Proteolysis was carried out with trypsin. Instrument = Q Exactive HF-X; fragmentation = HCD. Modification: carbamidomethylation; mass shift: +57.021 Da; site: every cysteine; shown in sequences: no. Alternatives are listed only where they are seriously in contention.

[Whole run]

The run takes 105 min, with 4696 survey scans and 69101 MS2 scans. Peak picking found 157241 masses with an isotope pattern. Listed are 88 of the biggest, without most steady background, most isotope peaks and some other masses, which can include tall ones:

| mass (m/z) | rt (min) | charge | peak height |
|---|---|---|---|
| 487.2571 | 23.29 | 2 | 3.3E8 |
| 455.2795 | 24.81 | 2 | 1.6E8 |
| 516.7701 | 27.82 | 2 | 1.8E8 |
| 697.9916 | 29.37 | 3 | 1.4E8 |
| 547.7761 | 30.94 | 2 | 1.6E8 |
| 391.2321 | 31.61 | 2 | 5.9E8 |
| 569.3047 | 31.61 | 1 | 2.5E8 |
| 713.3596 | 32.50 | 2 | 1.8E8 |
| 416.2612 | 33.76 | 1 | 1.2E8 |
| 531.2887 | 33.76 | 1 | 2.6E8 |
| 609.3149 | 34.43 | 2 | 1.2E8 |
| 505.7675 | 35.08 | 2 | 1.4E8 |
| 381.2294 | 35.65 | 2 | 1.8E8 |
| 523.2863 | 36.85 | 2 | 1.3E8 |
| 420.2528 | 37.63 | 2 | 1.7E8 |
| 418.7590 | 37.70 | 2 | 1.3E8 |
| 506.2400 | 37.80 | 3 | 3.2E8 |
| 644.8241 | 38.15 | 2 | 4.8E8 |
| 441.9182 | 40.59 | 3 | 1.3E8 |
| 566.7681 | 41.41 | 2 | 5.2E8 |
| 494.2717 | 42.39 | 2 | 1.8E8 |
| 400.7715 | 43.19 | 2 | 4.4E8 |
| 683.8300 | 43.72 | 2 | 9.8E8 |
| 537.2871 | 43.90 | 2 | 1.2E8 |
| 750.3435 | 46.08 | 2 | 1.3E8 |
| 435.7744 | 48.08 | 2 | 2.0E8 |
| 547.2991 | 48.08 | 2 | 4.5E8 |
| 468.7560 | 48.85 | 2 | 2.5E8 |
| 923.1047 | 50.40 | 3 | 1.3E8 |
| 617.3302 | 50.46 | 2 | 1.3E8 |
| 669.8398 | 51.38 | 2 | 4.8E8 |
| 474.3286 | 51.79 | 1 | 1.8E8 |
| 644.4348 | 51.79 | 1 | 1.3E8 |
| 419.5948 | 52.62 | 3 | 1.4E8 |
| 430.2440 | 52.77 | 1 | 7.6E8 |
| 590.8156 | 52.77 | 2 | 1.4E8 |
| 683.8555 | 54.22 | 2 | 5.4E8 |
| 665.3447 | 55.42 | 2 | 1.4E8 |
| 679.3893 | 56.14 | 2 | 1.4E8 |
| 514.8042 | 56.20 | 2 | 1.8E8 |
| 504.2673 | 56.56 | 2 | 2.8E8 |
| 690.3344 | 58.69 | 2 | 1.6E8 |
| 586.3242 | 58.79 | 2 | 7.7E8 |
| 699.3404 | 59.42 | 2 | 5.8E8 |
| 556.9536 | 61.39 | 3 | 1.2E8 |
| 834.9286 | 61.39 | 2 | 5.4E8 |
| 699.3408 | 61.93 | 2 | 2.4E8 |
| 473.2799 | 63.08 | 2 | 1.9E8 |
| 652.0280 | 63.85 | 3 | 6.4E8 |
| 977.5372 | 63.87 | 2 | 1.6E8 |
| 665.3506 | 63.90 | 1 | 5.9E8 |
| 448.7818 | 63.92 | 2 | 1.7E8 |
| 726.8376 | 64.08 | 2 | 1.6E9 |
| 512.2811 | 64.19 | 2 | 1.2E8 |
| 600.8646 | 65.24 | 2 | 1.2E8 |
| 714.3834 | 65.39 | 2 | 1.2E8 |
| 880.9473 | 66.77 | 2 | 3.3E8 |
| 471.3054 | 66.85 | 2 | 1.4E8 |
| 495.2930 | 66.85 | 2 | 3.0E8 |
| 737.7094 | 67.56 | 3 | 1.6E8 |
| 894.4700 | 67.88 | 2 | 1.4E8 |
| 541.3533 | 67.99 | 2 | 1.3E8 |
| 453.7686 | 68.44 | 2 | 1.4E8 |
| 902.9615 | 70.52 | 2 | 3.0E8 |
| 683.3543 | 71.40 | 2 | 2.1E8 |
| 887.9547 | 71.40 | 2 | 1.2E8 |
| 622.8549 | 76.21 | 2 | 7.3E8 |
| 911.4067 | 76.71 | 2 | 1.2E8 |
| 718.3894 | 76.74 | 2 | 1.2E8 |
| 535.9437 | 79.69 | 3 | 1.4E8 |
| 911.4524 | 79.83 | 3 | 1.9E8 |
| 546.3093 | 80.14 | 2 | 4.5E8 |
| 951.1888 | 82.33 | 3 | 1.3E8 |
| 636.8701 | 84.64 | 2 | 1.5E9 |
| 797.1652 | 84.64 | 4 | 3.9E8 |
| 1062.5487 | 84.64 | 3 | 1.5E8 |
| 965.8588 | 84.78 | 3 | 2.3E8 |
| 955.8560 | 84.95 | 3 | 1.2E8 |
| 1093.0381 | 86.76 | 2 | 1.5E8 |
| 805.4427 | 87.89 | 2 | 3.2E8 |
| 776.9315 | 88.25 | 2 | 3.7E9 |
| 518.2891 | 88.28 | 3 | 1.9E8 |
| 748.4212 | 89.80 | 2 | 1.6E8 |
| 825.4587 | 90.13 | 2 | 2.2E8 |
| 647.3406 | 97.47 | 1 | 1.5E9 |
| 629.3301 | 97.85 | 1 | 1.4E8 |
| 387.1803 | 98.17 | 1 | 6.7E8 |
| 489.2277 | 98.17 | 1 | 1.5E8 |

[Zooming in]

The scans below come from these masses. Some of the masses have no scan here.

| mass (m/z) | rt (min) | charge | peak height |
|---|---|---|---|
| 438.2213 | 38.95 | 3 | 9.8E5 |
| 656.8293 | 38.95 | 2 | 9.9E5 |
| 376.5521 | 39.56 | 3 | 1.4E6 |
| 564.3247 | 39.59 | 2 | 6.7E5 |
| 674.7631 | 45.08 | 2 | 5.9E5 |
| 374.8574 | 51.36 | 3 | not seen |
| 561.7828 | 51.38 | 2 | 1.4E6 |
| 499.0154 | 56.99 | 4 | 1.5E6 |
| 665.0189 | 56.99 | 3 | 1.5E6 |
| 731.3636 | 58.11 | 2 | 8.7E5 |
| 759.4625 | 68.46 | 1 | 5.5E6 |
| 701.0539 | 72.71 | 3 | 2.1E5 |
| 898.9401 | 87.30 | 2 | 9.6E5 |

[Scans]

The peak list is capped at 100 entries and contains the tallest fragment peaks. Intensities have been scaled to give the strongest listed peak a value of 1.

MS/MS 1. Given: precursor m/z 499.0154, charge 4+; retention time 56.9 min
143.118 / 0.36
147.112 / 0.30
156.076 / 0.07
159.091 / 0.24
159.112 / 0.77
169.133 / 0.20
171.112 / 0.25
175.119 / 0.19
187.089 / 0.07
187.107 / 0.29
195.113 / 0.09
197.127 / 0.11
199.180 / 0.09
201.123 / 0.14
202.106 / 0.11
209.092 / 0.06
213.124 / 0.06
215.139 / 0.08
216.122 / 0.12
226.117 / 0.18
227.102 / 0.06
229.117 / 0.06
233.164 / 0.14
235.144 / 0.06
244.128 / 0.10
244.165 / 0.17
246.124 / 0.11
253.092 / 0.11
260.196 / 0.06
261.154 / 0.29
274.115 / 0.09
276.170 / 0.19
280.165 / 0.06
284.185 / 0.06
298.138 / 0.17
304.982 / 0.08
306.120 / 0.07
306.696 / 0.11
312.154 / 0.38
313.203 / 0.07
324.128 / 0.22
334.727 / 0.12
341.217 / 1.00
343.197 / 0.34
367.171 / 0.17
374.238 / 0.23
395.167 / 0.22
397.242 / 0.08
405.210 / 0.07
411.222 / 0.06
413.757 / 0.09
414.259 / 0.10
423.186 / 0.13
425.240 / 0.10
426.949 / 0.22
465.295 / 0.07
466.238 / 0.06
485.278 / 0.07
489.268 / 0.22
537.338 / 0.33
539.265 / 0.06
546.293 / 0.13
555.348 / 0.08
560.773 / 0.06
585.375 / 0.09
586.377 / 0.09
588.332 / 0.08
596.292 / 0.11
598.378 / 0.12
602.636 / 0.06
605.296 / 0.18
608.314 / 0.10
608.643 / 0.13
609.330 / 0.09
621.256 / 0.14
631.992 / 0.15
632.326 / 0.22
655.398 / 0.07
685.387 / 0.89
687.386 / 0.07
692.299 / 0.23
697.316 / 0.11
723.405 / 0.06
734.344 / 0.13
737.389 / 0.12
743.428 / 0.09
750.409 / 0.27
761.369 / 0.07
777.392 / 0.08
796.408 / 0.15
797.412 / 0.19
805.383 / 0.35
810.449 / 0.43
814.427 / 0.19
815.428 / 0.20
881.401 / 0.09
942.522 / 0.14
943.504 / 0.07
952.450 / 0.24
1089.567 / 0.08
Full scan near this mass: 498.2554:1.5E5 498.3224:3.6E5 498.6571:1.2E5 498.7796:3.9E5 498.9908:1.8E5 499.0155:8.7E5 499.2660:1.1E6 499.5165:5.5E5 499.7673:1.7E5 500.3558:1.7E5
Top hit: VAAEHPDAIFKEPVDINK
Conf.: 99%
Marked peaks: a2+ = 143.118, y1+ = 147.112, b2+ = 171.112, y2-NH3+ = 244.128, y2+ = 261.154, int(PVD) = 312.154, y6++ = 343.197, y3+ = 374.238, int(FKE) = 405.210, y11+++ = 425.240, y4+ = 489.268, y5+ = 588.332, b6+ = 605.296, y16+++ = 608.314, y16+++ M+1 = 608.643, y17+++ = 631.992, y17+++ M+1 = 632.326, y6+ = 685.387, y7-H2O+ = 796.408, y7-NH3+ = 797.412, y7+ = 814.427, y7+ M+1 = 815.428, y8+ = 942.522

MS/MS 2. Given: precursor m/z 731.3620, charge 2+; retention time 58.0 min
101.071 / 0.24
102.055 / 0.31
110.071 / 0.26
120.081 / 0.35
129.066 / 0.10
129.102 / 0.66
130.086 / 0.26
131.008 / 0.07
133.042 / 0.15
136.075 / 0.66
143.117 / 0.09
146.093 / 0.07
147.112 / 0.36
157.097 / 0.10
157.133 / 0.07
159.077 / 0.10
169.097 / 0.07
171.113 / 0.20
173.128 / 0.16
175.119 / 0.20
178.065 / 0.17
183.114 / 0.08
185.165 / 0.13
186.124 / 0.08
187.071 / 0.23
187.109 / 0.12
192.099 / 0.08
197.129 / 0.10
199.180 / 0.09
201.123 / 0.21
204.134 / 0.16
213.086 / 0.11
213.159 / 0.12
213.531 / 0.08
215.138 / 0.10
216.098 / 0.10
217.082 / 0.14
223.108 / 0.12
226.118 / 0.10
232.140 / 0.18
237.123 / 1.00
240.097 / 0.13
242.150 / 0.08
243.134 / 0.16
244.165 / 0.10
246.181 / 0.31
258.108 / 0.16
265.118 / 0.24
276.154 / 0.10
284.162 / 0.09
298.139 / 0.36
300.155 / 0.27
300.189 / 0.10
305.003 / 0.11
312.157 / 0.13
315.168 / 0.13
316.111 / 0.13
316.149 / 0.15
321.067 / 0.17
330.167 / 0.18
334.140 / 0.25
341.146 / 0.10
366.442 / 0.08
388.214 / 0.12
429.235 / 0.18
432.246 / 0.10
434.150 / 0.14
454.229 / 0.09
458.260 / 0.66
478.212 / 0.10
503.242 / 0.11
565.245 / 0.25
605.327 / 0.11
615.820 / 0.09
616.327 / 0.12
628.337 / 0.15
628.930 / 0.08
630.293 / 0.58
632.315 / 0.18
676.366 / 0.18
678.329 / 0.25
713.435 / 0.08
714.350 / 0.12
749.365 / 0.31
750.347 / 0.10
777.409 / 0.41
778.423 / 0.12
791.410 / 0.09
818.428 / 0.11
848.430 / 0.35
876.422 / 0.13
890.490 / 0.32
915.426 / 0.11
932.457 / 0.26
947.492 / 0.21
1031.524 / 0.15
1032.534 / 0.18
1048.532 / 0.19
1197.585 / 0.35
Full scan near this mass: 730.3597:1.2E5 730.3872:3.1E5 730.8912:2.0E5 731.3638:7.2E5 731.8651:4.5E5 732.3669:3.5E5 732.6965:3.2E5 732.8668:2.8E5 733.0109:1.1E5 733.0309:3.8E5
Top hit: TYSYVVAISSDEK
Conf.: 99%
Marked peaks: immonium E = 102.055, y1-H2O+ = 129.102, y1-NH3+ = 130.086, immonium Y = 136.075, y1+ = 147.112, a2+ = 237.123, b2+ = 265.118, y2+ = 276.154, b3-H2O+ = 334.140, y4+ = 478.212, y5+ = 565.245, y6+ = 678.329, y7+ = 749.365, y8+ = 848.430, y9+ = 947.492, y11+ = 1197.585

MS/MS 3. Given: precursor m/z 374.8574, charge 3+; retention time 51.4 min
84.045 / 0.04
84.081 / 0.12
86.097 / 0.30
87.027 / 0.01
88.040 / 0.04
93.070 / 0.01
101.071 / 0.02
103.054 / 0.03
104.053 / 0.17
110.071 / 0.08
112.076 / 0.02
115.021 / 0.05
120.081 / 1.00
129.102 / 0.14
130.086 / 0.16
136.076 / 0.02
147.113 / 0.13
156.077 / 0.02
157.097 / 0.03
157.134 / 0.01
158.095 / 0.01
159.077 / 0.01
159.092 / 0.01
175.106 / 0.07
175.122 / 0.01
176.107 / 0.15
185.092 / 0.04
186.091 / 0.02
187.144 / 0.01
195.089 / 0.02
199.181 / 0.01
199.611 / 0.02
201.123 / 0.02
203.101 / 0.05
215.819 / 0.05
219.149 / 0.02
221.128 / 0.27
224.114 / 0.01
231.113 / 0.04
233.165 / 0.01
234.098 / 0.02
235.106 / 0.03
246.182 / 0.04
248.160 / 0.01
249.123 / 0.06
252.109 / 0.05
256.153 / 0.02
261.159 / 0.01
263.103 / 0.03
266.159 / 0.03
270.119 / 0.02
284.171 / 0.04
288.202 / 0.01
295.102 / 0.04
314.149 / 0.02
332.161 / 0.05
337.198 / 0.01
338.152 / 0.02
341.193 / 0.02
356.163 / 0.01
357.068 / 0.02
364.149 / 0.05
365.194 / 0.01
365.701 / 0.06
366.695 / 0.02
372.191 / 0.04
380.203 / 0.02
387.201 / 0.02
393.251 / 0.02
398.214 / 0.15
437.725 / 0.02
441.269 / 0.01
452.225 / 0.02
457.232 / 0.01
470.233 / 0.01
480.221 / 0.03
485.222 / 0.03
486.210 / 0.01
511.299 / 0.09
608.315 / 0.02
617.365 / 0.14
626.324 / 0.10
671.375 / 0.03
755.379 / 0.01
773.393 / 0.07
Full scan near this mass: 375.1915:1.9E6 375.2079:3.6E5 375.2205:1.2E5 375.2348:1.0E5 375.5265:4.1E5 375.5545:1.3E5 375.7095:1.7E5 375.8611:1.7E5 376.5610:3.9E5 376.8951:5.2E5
Top hit: FTTFDLGGHK
Conf.: 99%
Marked peaks: immonium K-NH3 = 84.081, immonium L/I = 86.097, immonium D = 88.040, immonium H = 110.071, immonium F = 120.081, y1-H2O+ = 129.102, y1-NH3+ = 130.086, y1+ = 147.113, int(TT-CO) = 175.106, int(TT-H2O) = 185.092, int(GH) = 195.089, y4++ = 199.611, int(TT) = 203.101, a2+ = 221.128, b2-H2O+ = 231.113, int(FD-CO) = 235.106, b2+ = 249.123, int(GGH) = 252.109, y5++ = 256.153, int(FD) = 263.103, y2-H2O+ = 266.159, y2+ = 284.171, b3-H2O+ = 332.161, y3+ = 341.193, int(TFD) = 364.149, int(LGGH) = 365.194, y4-H2O+ = 380.203, y7++ = 387.201, y4+ = 398.214, y8++ = 437.725, y5+ = 511.299, y6-H2O+ = 608.315, y6+ = 626.324, y7-H2O+ = 755.379, y7+ = 773.393

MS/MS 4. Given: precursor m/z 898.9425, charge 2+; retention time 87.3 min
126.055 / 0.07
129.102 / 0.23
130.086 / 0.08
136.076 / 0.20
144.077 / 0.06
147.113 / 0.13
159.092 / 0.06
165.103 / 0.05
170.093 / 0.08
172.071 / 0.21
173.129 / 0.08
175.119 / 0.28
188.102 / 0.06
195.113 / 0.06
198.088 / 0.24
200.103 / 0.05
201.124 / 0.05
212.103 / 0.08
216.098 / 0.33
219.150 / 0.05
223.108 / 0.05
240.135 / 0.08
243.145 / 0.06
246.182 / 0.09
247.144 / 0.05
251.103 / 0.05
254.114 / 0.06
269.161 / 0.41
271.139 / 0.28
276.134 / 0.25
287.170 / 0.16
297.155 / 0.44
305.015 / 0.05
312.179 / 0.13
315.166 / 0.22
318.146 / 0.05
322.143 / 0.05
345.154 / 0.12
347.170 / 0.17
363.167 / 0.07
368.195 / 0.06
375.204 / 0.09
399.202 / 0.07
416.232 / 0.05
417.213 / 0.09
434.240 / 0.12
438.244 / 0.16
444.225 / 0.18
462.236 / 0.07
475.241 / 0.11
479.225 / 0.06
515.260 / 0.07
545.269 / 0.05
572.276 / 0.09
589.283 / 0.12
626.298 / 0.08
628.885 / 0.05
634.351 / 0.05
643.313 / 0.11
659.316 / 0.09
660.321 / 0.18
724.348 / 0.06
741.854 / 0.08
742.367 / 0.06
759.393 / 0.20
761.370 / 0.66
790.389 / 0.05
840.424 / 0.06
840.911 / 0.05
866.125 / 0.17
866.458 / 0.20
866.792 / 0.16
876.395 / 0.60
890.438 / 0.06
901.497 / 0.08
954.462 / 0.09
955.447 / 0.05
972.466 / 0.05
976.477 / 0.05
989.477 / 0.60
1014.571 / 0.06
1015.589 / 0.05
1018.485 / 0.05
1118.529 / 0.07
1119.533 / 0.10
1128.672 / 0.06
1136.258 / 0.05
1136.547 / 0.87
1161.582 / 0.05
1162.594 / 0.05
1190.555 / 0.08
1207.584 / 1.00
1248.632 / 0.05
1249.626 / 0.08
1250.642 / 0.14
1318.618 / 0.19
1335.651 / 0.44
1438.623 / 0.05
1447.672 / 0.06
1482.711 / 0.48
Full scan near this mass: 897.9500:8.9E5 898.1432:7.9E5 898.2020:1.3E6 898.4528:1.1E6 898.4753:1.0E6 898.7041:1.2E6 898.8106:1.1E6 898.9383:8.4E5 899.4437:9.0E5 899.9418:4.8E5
Top hit: GGTVFQAFLDTANYHR
Conf.: 99%
Marked peaks: immonium Y = 136.076, int(TV-CO) = 173.129, y1+ = 175.119, a3+ = 188.102, b3-H2O+ = 198.088, int(QA) = 200.103, int(TV) = 201.124, b3+ = 216.098, int(VF-CO) = 219.150, int(VF) = 247.144, int(FQ) = 276.134, a4+ = 287.170, b4-H2O+ = 297.155, y2+ = 312.179, b4+ = 315.166, int(FQA) = 347.170, int(VFQ) = 375.204, a5+ = 434.240, b5-H2O+ = 444.225, b5+ = 462.236, y3+ = 475.241, y4+ = 589.283, b7-H2O+ = 643.313, y11-H2O++ = 659.316, y5+ = 660.321, y12++ = 741.854, y6+ = 761.370, b8-H2O+ = 790.389, y7+ = 876.395, y8+ = 989.477, y9-H2O+ = 1118.529, y9+ = 1136.547, y10-NH3+ = 1190.555, y10+ = 1207.584, y11-NH3+ = 1318.618, y11+ = 1335.651, y12+ = 1482.711

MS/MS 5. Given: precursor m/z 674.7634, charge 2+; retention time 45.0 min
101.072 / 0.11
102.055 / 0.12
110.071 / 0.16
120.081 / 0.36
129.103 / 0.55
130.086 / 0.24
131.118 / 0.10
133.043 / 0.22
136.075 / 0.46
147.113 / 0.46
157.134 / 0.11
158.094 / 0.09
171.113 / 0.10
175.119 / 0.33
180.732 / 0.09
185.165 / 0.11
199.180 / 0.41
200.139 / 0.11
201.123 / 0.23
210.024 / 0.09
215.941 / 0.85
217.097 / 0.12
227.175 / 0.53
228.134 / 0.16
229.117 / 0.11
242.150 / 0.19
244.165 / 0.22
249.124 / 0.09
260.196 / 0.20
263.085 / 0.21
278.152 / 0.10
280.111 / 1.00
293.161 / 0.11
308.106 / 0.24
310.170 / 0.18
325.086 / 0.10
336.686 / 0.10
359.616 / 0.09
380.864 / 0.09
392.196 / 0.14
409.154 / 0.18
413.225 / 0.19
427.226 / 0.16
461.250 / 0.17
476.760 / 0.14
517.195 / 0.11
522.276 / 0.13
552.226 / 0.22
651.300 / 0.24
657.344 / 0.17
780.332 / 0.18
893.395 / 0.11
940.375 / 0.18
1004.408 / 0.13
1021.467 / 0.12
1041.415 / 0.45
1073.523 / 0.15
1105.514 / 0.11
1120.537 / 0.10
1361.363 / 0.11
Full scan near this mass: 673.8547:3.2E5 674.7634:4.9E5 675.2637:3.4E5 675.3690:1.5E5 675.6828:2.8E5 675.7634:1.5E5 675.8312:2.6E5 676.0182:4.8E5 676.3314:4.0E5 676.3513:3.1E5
Top hit: CFTCEVCNMK
Conf.: 99%
Marked peaks: immonium E = 102.055, immonium F = 120.081, y1-H2O+ = 129.103, y1-NH3+ = 130.086, a1+ = 133.043, y1+ = 147.113, y2+ = 278.152, a2+ = 280.111, b2+ = 308.106, y3+ = 392.196, b3+ = 409.154, y4+ = 552.226, y5+ = 651.300, y6+ = 780.332, y7+ = 940.375, y8+ = 1041.415

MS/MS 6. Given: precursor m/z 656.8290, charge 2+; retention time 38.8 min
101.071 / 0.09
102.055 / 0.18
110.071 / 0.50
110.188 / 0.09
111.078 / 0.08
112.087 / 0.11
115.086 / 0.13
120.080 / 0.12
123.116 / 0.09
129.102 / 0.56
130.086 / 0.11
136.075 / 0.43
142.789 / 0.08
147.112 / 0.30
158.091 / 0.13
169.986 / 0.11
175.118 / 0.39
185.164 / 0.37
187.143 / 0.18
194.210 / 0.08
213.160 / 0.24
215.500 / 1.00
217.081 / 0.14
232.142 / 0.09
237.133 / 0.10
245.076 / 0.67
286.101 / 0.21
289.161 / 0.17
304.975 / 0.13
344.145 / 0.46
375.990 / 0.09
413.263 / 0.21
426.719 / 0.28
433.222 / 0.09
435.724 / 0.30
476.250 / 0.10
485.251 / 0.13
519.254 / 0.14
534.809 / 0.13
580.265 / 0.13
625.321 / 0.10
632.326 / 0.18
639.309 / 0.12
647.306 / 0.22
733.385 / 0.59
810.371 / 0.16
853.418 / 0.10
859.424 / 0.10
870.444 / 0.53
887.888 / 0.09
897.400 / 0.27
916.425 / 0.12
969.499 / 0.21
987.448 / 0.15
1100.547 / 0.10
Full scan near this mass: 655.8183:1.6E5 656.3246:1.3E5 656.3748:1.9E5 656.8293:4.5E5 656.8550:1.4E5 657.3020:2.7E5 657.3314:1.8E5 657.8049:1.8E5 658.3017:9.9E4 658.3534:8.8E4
Top hit: DEVVHTLTENR
Conf.: 99%
Marked peaks: immonium E = 102.055, immonium H = 110.071, immonium R-NH3 = 112.087, y1-NH3+ = 158.091, y1+ = 175.118, a2+ = 217.081, int(VH) = 237.133, b2+ = 245.076, y2+ = 289.161, b3+ = 344.145, y7-H2O++ = 426.719, y7++ = 435.724, y8-H2O++ = 476.250, y8++ = 485.251, y4+ = 519.254, b5+ = 580.265, y5+ = 632.326, y6+ = 733.385, y7-NH3+ = 853.418, y7+ = 870.444, y8+ = 969.499

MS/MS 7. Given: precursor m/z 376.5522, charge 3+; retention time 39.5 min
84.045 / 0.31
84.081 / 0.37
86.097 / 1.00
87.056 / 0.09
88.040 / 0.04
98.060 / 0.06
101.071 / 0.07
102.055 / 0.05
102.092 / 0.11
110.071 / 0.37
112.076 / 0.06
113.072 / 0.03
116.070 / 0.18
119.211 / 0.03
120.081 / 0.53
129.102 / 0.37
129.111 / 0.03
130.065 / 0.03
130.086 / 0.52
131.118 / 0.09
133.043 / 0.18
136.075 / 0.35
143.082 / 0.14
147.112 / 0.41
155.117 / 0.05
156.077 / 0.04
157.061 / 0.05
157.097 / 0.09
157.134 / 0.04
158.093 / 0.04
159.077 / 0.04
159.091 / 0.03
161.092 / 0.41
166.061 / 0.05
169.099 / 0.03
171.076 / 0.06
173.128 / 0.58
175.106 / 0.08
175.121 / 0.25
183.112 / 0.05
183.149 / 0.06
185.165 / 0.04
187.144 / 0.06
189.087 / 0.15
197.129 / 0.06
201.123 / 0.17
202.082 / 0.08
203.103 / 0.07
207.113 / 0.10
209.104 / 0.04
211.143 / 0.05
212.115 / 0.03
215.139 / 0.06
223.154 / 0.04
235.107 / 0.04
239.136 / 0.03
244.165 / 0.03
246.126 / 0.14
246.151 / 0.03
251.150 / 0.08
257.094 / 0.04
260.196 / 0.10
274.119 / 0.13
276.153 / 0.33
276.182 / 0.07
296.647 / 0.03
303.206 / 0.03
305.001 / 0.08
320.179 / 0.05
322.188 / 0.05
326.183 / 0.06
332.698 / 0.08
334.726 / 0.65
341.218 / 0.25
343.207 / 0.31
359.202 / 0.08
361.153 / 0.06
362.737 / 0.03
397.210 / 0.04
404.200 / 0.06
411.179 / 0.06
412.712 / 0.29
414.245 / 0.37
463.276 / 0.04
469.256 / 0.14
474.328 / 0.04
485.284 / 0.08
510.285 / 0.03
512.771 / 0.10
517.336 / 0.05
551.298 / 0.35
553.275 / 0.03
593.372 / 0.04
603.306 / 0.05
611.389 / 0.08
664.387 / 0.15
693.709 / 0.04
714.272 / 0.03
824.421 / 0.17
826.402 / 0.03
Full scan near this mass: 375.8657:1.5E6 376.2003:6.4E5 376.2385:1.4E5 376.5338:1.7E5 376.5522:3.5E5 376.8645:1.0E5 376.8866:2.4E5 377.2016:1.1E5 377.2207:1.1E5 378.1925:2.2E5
Top hit: TTSNIHTLIK
Conf.: 99%
Marked peaks: immonium K-NH3 = 84.081, immonium L/I = 86.097, immonium N = 87.056, immonium H = 110.071, y1-H2O+ = 129.102, y1-NH3+ = 130.086, y1+ = 147.112, a2+ = 175.106, y3++ = 187.144, b2+ = 203.103, y2+ = 260.196, y6++ = 362.737, y8++ = 463.276, y4+ = 474.328, y5-H2O+ = 593.372, y5+ = 611.389
Probably mixed in: TSICLHAPAR, 3+, precursor 375.87. Ions: y1+ = 175.121, b2+ = 189.087, y3+ = 343.207, y4+ = 414.245, y6+ = 664.387, y7+ = 824.421

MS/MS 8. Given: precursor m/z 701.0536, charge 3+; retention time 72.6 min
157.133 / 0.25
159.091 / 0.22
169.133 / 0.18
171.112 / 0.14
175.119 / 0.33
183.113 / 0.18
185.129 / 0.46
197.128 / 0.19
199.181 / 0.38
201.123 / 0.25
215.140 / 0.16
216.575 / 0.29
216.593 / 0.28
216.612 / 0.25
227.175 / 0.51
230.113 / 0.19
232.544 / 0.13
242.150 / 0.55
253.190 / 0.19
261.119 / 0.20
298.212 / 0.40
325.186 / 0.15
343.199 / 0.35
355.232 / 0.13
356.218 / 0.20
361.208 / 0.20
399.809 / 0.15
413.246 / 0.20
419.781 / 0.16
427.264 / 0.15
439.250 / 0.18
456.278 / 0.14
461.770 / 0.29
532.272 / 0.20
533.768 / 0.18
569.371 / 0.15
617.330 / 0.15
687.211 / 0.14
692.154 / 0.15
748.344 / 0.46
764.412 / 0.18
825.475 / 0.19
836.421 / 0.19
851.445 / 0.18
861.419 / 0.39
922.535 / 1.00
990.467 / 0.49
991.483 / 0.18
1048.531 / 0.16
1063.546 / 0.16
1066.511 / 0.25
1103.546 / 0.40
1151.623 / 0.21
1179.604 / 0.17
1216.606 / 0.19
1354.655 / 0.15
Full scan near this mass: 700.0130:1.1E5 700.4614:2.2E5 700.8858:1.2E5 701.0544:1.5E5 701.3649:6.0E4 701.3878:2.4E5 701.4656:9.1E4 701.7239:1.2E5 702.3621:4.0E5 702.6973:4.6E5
Top hit: SRPYLFSNTLPPPVVAGASK
Conf.: 80%
Marked peaks: y9++ = 413.246, y10++ = 461.770, b9++ = 533.768, b5+ = 617.330, b6+ = 764.412, y9+ = 825.475, b7+ = 851.445, y10+ = 922.535, b9-H2O+ = 1048.531, b9+ = 1066.511, a10+ = 1151.623, b10+ = 1179.604

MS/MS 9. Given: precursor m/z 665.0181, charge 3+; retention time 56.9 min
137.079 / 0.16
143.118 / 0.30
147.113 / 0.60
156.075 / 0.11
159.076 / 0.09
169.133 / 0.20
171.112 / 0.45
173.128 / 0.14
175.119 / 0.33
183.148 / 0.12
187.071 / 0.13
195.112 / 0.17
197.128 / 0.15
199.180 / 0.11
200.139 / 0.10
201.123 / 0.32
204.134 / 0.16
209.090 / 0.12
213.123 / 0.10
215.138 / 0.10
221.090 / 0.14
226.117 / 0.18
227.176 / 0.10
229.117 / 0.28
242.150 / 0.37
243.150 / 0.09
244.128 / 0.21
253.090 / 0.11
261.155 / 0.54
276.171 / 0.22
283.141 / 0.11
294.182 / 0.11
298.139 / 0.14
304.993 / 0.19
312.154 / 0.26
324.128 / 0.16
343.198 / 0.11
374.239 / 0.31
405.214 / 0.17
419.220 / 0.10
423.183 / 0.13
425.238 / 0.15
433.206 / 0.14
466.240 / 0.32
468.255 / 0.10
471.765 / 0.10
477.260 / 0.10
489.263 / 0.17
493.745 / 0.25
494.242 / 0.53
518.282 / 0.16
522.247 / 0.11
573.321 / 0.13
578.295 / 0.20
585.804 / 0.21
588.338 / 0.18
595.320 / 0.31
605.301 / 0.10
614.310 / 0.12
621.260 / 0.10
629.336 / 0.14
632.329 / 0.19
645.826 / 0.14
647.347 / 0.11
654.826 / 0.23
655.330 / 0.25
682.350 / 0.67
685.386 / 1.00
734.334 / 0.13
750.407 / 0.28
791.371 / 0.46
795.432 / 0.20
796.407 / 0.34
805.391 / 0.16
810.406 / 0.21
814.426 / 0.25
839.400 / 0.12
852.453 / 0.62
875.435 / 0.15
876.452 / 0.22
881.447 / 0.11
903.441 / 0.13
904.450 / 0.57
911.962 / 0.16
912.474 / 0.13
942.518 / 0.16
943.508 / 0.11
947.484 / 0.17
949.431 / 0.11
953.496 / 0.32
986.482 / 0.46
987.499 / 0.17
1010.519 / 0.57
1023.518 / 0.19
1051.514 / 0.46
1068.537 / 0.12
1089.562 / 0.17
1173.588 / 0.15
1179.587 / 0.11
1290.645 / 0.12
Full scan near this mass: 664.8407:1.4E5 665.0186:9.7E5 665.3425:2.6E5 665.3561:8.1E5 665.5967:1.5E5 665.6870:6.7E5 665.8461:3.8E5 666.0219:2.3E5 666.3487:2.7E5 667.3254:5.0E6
The same neutral mass as scan 1, at another charge and at about the same time. The peaks in common include scan 1's y2+, y3+, y4+, y5+, y6+, y6++, y7+ and y8+.
Top hit: VAAEHPDAIFKEPVDINK
Conf.: 99%
Marked peaks: a2+ = 143.118, y1+ = 147.113, b2+ = 171.112, b3+ = 242.150, y2-NH3+ = 244.128, y2+ = 261.155, int(PVD) = 312.154, y6++ = 343.198, y3+ = 374.239, int(FKE) = 405.214, int(PVDI) = 425.238, y8++ = 471.765, y4+ = 489.263, y5+ = 588.338, b6+ = 605.301, b12-H2O++ = 645.826, b12++ = 654.826, b12++ M+1 = 655.330, y6+ = 685.386, b8+ = 791.371, y7-H2O+ = 796.407, b15++ = 810.406, y7+ = 814.426, y15++ = 876.452, y16-NH3++ = 903.441, b9+ = 904.450, y16++ = 911.962, y8+ = 942.518, y17++ = 947.484, a10+ = 1023.518, b10+ = 1051.514, b12-H2O+ = 1290.645

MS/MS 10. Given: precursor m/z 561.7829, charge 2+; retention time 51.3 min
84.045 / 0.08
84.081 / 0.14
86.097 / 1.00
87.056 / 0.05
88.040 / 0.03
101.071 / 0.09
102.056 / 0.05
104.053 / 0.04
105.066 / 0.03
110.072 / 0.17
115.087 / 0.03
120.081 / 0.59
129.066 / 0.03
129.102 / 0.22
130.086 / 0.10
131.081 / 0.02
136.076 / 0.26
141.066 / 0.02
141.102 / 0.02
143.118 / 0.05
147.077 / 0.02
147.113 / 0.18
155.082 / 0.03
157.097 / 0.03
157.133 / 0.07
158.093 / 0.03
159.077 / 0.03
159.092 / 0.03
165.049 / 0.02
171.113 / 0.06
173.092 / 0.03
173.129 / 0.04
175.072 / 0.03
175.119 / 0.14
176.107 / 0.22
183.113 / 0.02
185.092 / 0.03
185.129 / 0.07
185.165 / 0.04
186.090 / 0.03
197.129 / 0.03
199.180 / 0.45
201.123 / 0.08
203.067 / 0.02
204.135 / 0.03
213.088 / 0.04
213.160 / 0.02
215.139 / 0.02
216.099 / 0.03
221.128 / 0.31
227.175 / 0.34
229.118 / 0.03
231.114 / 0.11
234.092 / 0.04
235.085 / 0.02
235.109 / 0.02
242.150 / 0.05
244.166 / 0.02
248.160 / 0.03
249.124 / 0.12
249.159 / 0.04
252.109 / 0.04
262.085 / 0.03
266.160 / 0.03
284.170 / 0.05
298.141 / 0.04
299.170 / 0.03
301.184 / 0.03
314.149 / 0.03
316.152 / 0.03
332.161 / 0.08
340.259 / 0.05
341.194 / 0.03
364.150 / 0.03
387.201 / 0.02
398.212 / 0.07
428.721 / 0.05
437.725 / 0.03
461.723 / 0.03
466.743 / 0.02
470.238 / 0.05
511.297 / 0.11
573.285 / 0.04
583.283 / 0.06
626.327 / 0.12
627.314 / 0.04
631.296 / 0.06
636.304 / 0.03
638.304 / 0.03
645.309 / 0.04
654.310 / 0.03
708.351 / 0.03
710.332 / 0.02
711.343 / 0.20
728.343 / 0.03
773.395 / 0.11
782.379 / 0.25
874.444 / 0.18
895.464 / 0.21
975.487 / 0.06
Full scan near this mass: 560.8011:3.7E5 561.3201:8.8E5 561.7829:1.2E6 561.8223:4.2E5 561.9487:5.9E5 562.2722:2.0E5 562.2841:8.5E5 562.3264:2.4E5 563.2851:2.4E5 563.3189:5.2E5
Same neutral mass as scan 3, at another charge and at about the same time. Shared peaks include scan 3's y2+, y3+, y4+, y5+, y6+, y7+, y7++ and y8++.
Top hit: FTTFDLGGHK
Conf.: 99%
Marked peaks: immonium K-NH3 = 84.081, immonium L/I = 86.097, immonium D = 88.040, immonium H = 110.072, immonium F = 120.081, y1-H2O+ = 129.102, y1-NH3+ = 130.086, int(LG-CO) = 143.118, y1+ = 147.113, int(LG) = 171.113, int(DL-CO) = 201.123, a2+ = 221.128, int(DL) = 229.118, b2-H2O+ = 231.114, b2+ = 249.124, int(GGH) = 252.109, y2-H2O+ = 266.160, y2+ = 284.170, b3-H2O+ = 332.161, y3+ = 341.194, int(TFD) = 364.150, y7++ = 387.201, y4+ = 398.212, y8-H2O++ = 428.721, y8++ = 437.725, y5+ = 511.297, y6+ = 626.327, y7+ = 773.395, b7+ = 782.379, y8+ = 874.444, y9+ = 975.487

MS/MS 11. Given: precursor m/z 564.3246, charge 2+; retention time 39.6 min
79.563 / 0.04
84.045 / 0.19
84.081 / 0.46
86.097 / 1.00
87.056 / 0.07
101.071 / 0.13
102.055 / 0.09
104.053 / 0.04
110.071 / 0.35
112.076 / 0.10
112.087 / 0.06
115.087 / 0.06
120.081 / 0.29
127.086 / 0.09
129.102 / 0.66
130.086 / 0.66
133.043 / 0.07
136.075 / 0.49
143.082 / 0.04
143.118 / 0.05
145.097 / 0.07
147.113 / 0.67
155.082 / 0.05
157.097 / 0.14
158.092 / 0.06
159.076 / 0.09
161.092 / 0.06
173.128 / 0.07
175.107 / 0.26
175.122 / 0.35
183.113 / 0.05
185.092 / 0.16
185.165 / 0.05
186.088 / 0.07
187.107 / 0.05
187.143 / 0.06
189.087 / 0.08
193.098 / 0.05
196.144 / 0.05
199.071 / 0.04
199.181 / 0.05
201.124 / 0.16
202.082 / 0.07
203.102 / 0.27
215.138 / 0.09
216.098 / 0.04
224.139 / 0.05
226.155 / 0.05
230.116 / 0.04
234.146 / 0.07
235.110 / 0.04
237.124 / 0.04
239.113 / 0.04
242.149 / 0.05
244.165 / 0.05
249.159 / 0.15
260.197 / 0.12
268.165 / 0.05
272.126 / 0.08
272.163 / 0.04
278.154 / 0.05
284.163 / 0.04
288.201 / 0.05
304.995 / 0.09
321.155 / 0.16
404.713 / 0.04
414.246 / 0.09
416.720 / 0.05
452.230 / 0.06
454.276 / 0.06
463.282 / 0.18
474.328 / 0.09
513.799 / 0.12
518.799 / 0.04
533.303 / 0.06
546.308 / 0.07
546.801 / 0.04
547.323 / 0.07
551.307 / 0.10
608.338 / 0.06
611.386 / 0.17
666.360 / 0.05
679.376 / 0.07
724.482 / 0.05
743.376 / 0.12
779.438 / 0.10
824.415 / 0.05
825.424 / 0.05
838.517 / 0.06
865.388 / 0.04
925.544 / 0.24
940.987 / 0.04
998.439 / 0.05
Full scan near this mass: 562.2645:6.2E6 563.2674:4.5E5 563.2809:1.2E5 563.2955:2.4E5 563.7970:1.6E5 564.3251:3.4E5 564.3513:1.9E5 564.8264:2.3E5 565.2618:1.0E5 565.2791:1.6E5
The same neutral mass as scan 7, at another charge and at about the same time. Recurring here: scan 7's b2+, y1+, y2+, y4+ and y5+.
Top hit: TTSNIHTLIK
Conf.: 99%
Marked peaks: immonium K-NH3 = 84.081, immonium L/I = 86.097, immonium N = 87.056, immonium H = 110.071, y1-H2O+ = 129.102, y1-NH3+ = 130.086, y1+ = 147.113, a2+ = 175.107, b2-H2O+ = 185.092, b2+ = 203.102, y2+ = 260.197, b3-H2O+ = 272.126, y8-H2O++ = 454.276, y4+ = 474.328, y9++ = 513.799, y5+ = 611.386, y7+ = 838.517, y8+ = 925.544

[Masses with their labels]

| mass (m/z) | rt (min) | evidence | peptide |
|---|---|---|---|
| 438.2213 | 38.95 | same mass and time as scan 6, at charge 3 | DEVVHTLTENR |
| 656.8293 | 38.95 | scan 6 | DEVVHTLTENR |
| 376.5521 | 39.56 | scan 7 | TTSNIHTLIK |
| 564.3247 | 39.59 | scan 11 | TTSNIHTLIK |
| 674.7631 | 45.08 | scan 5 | CFTCEVCNMK |
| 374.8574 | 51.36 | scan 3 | FTTFDLGGHK |
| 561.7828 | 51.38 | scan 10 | FTTFDLGGHK |
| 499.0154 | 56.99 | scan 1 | VAAEHPDAIFKEPVDINK |
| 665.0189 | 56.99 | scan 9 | VAAEHPDAIFKEPVDINK |
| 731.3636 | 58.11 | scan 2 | TYSYVVAISSDEK |
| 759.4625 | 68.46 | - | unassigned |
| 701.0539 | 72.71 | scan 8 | SRPYLFSNTLPPPVVAGASK (uncertain) |
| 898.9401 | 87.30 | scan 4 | GGTVFQAFLDTANYHR |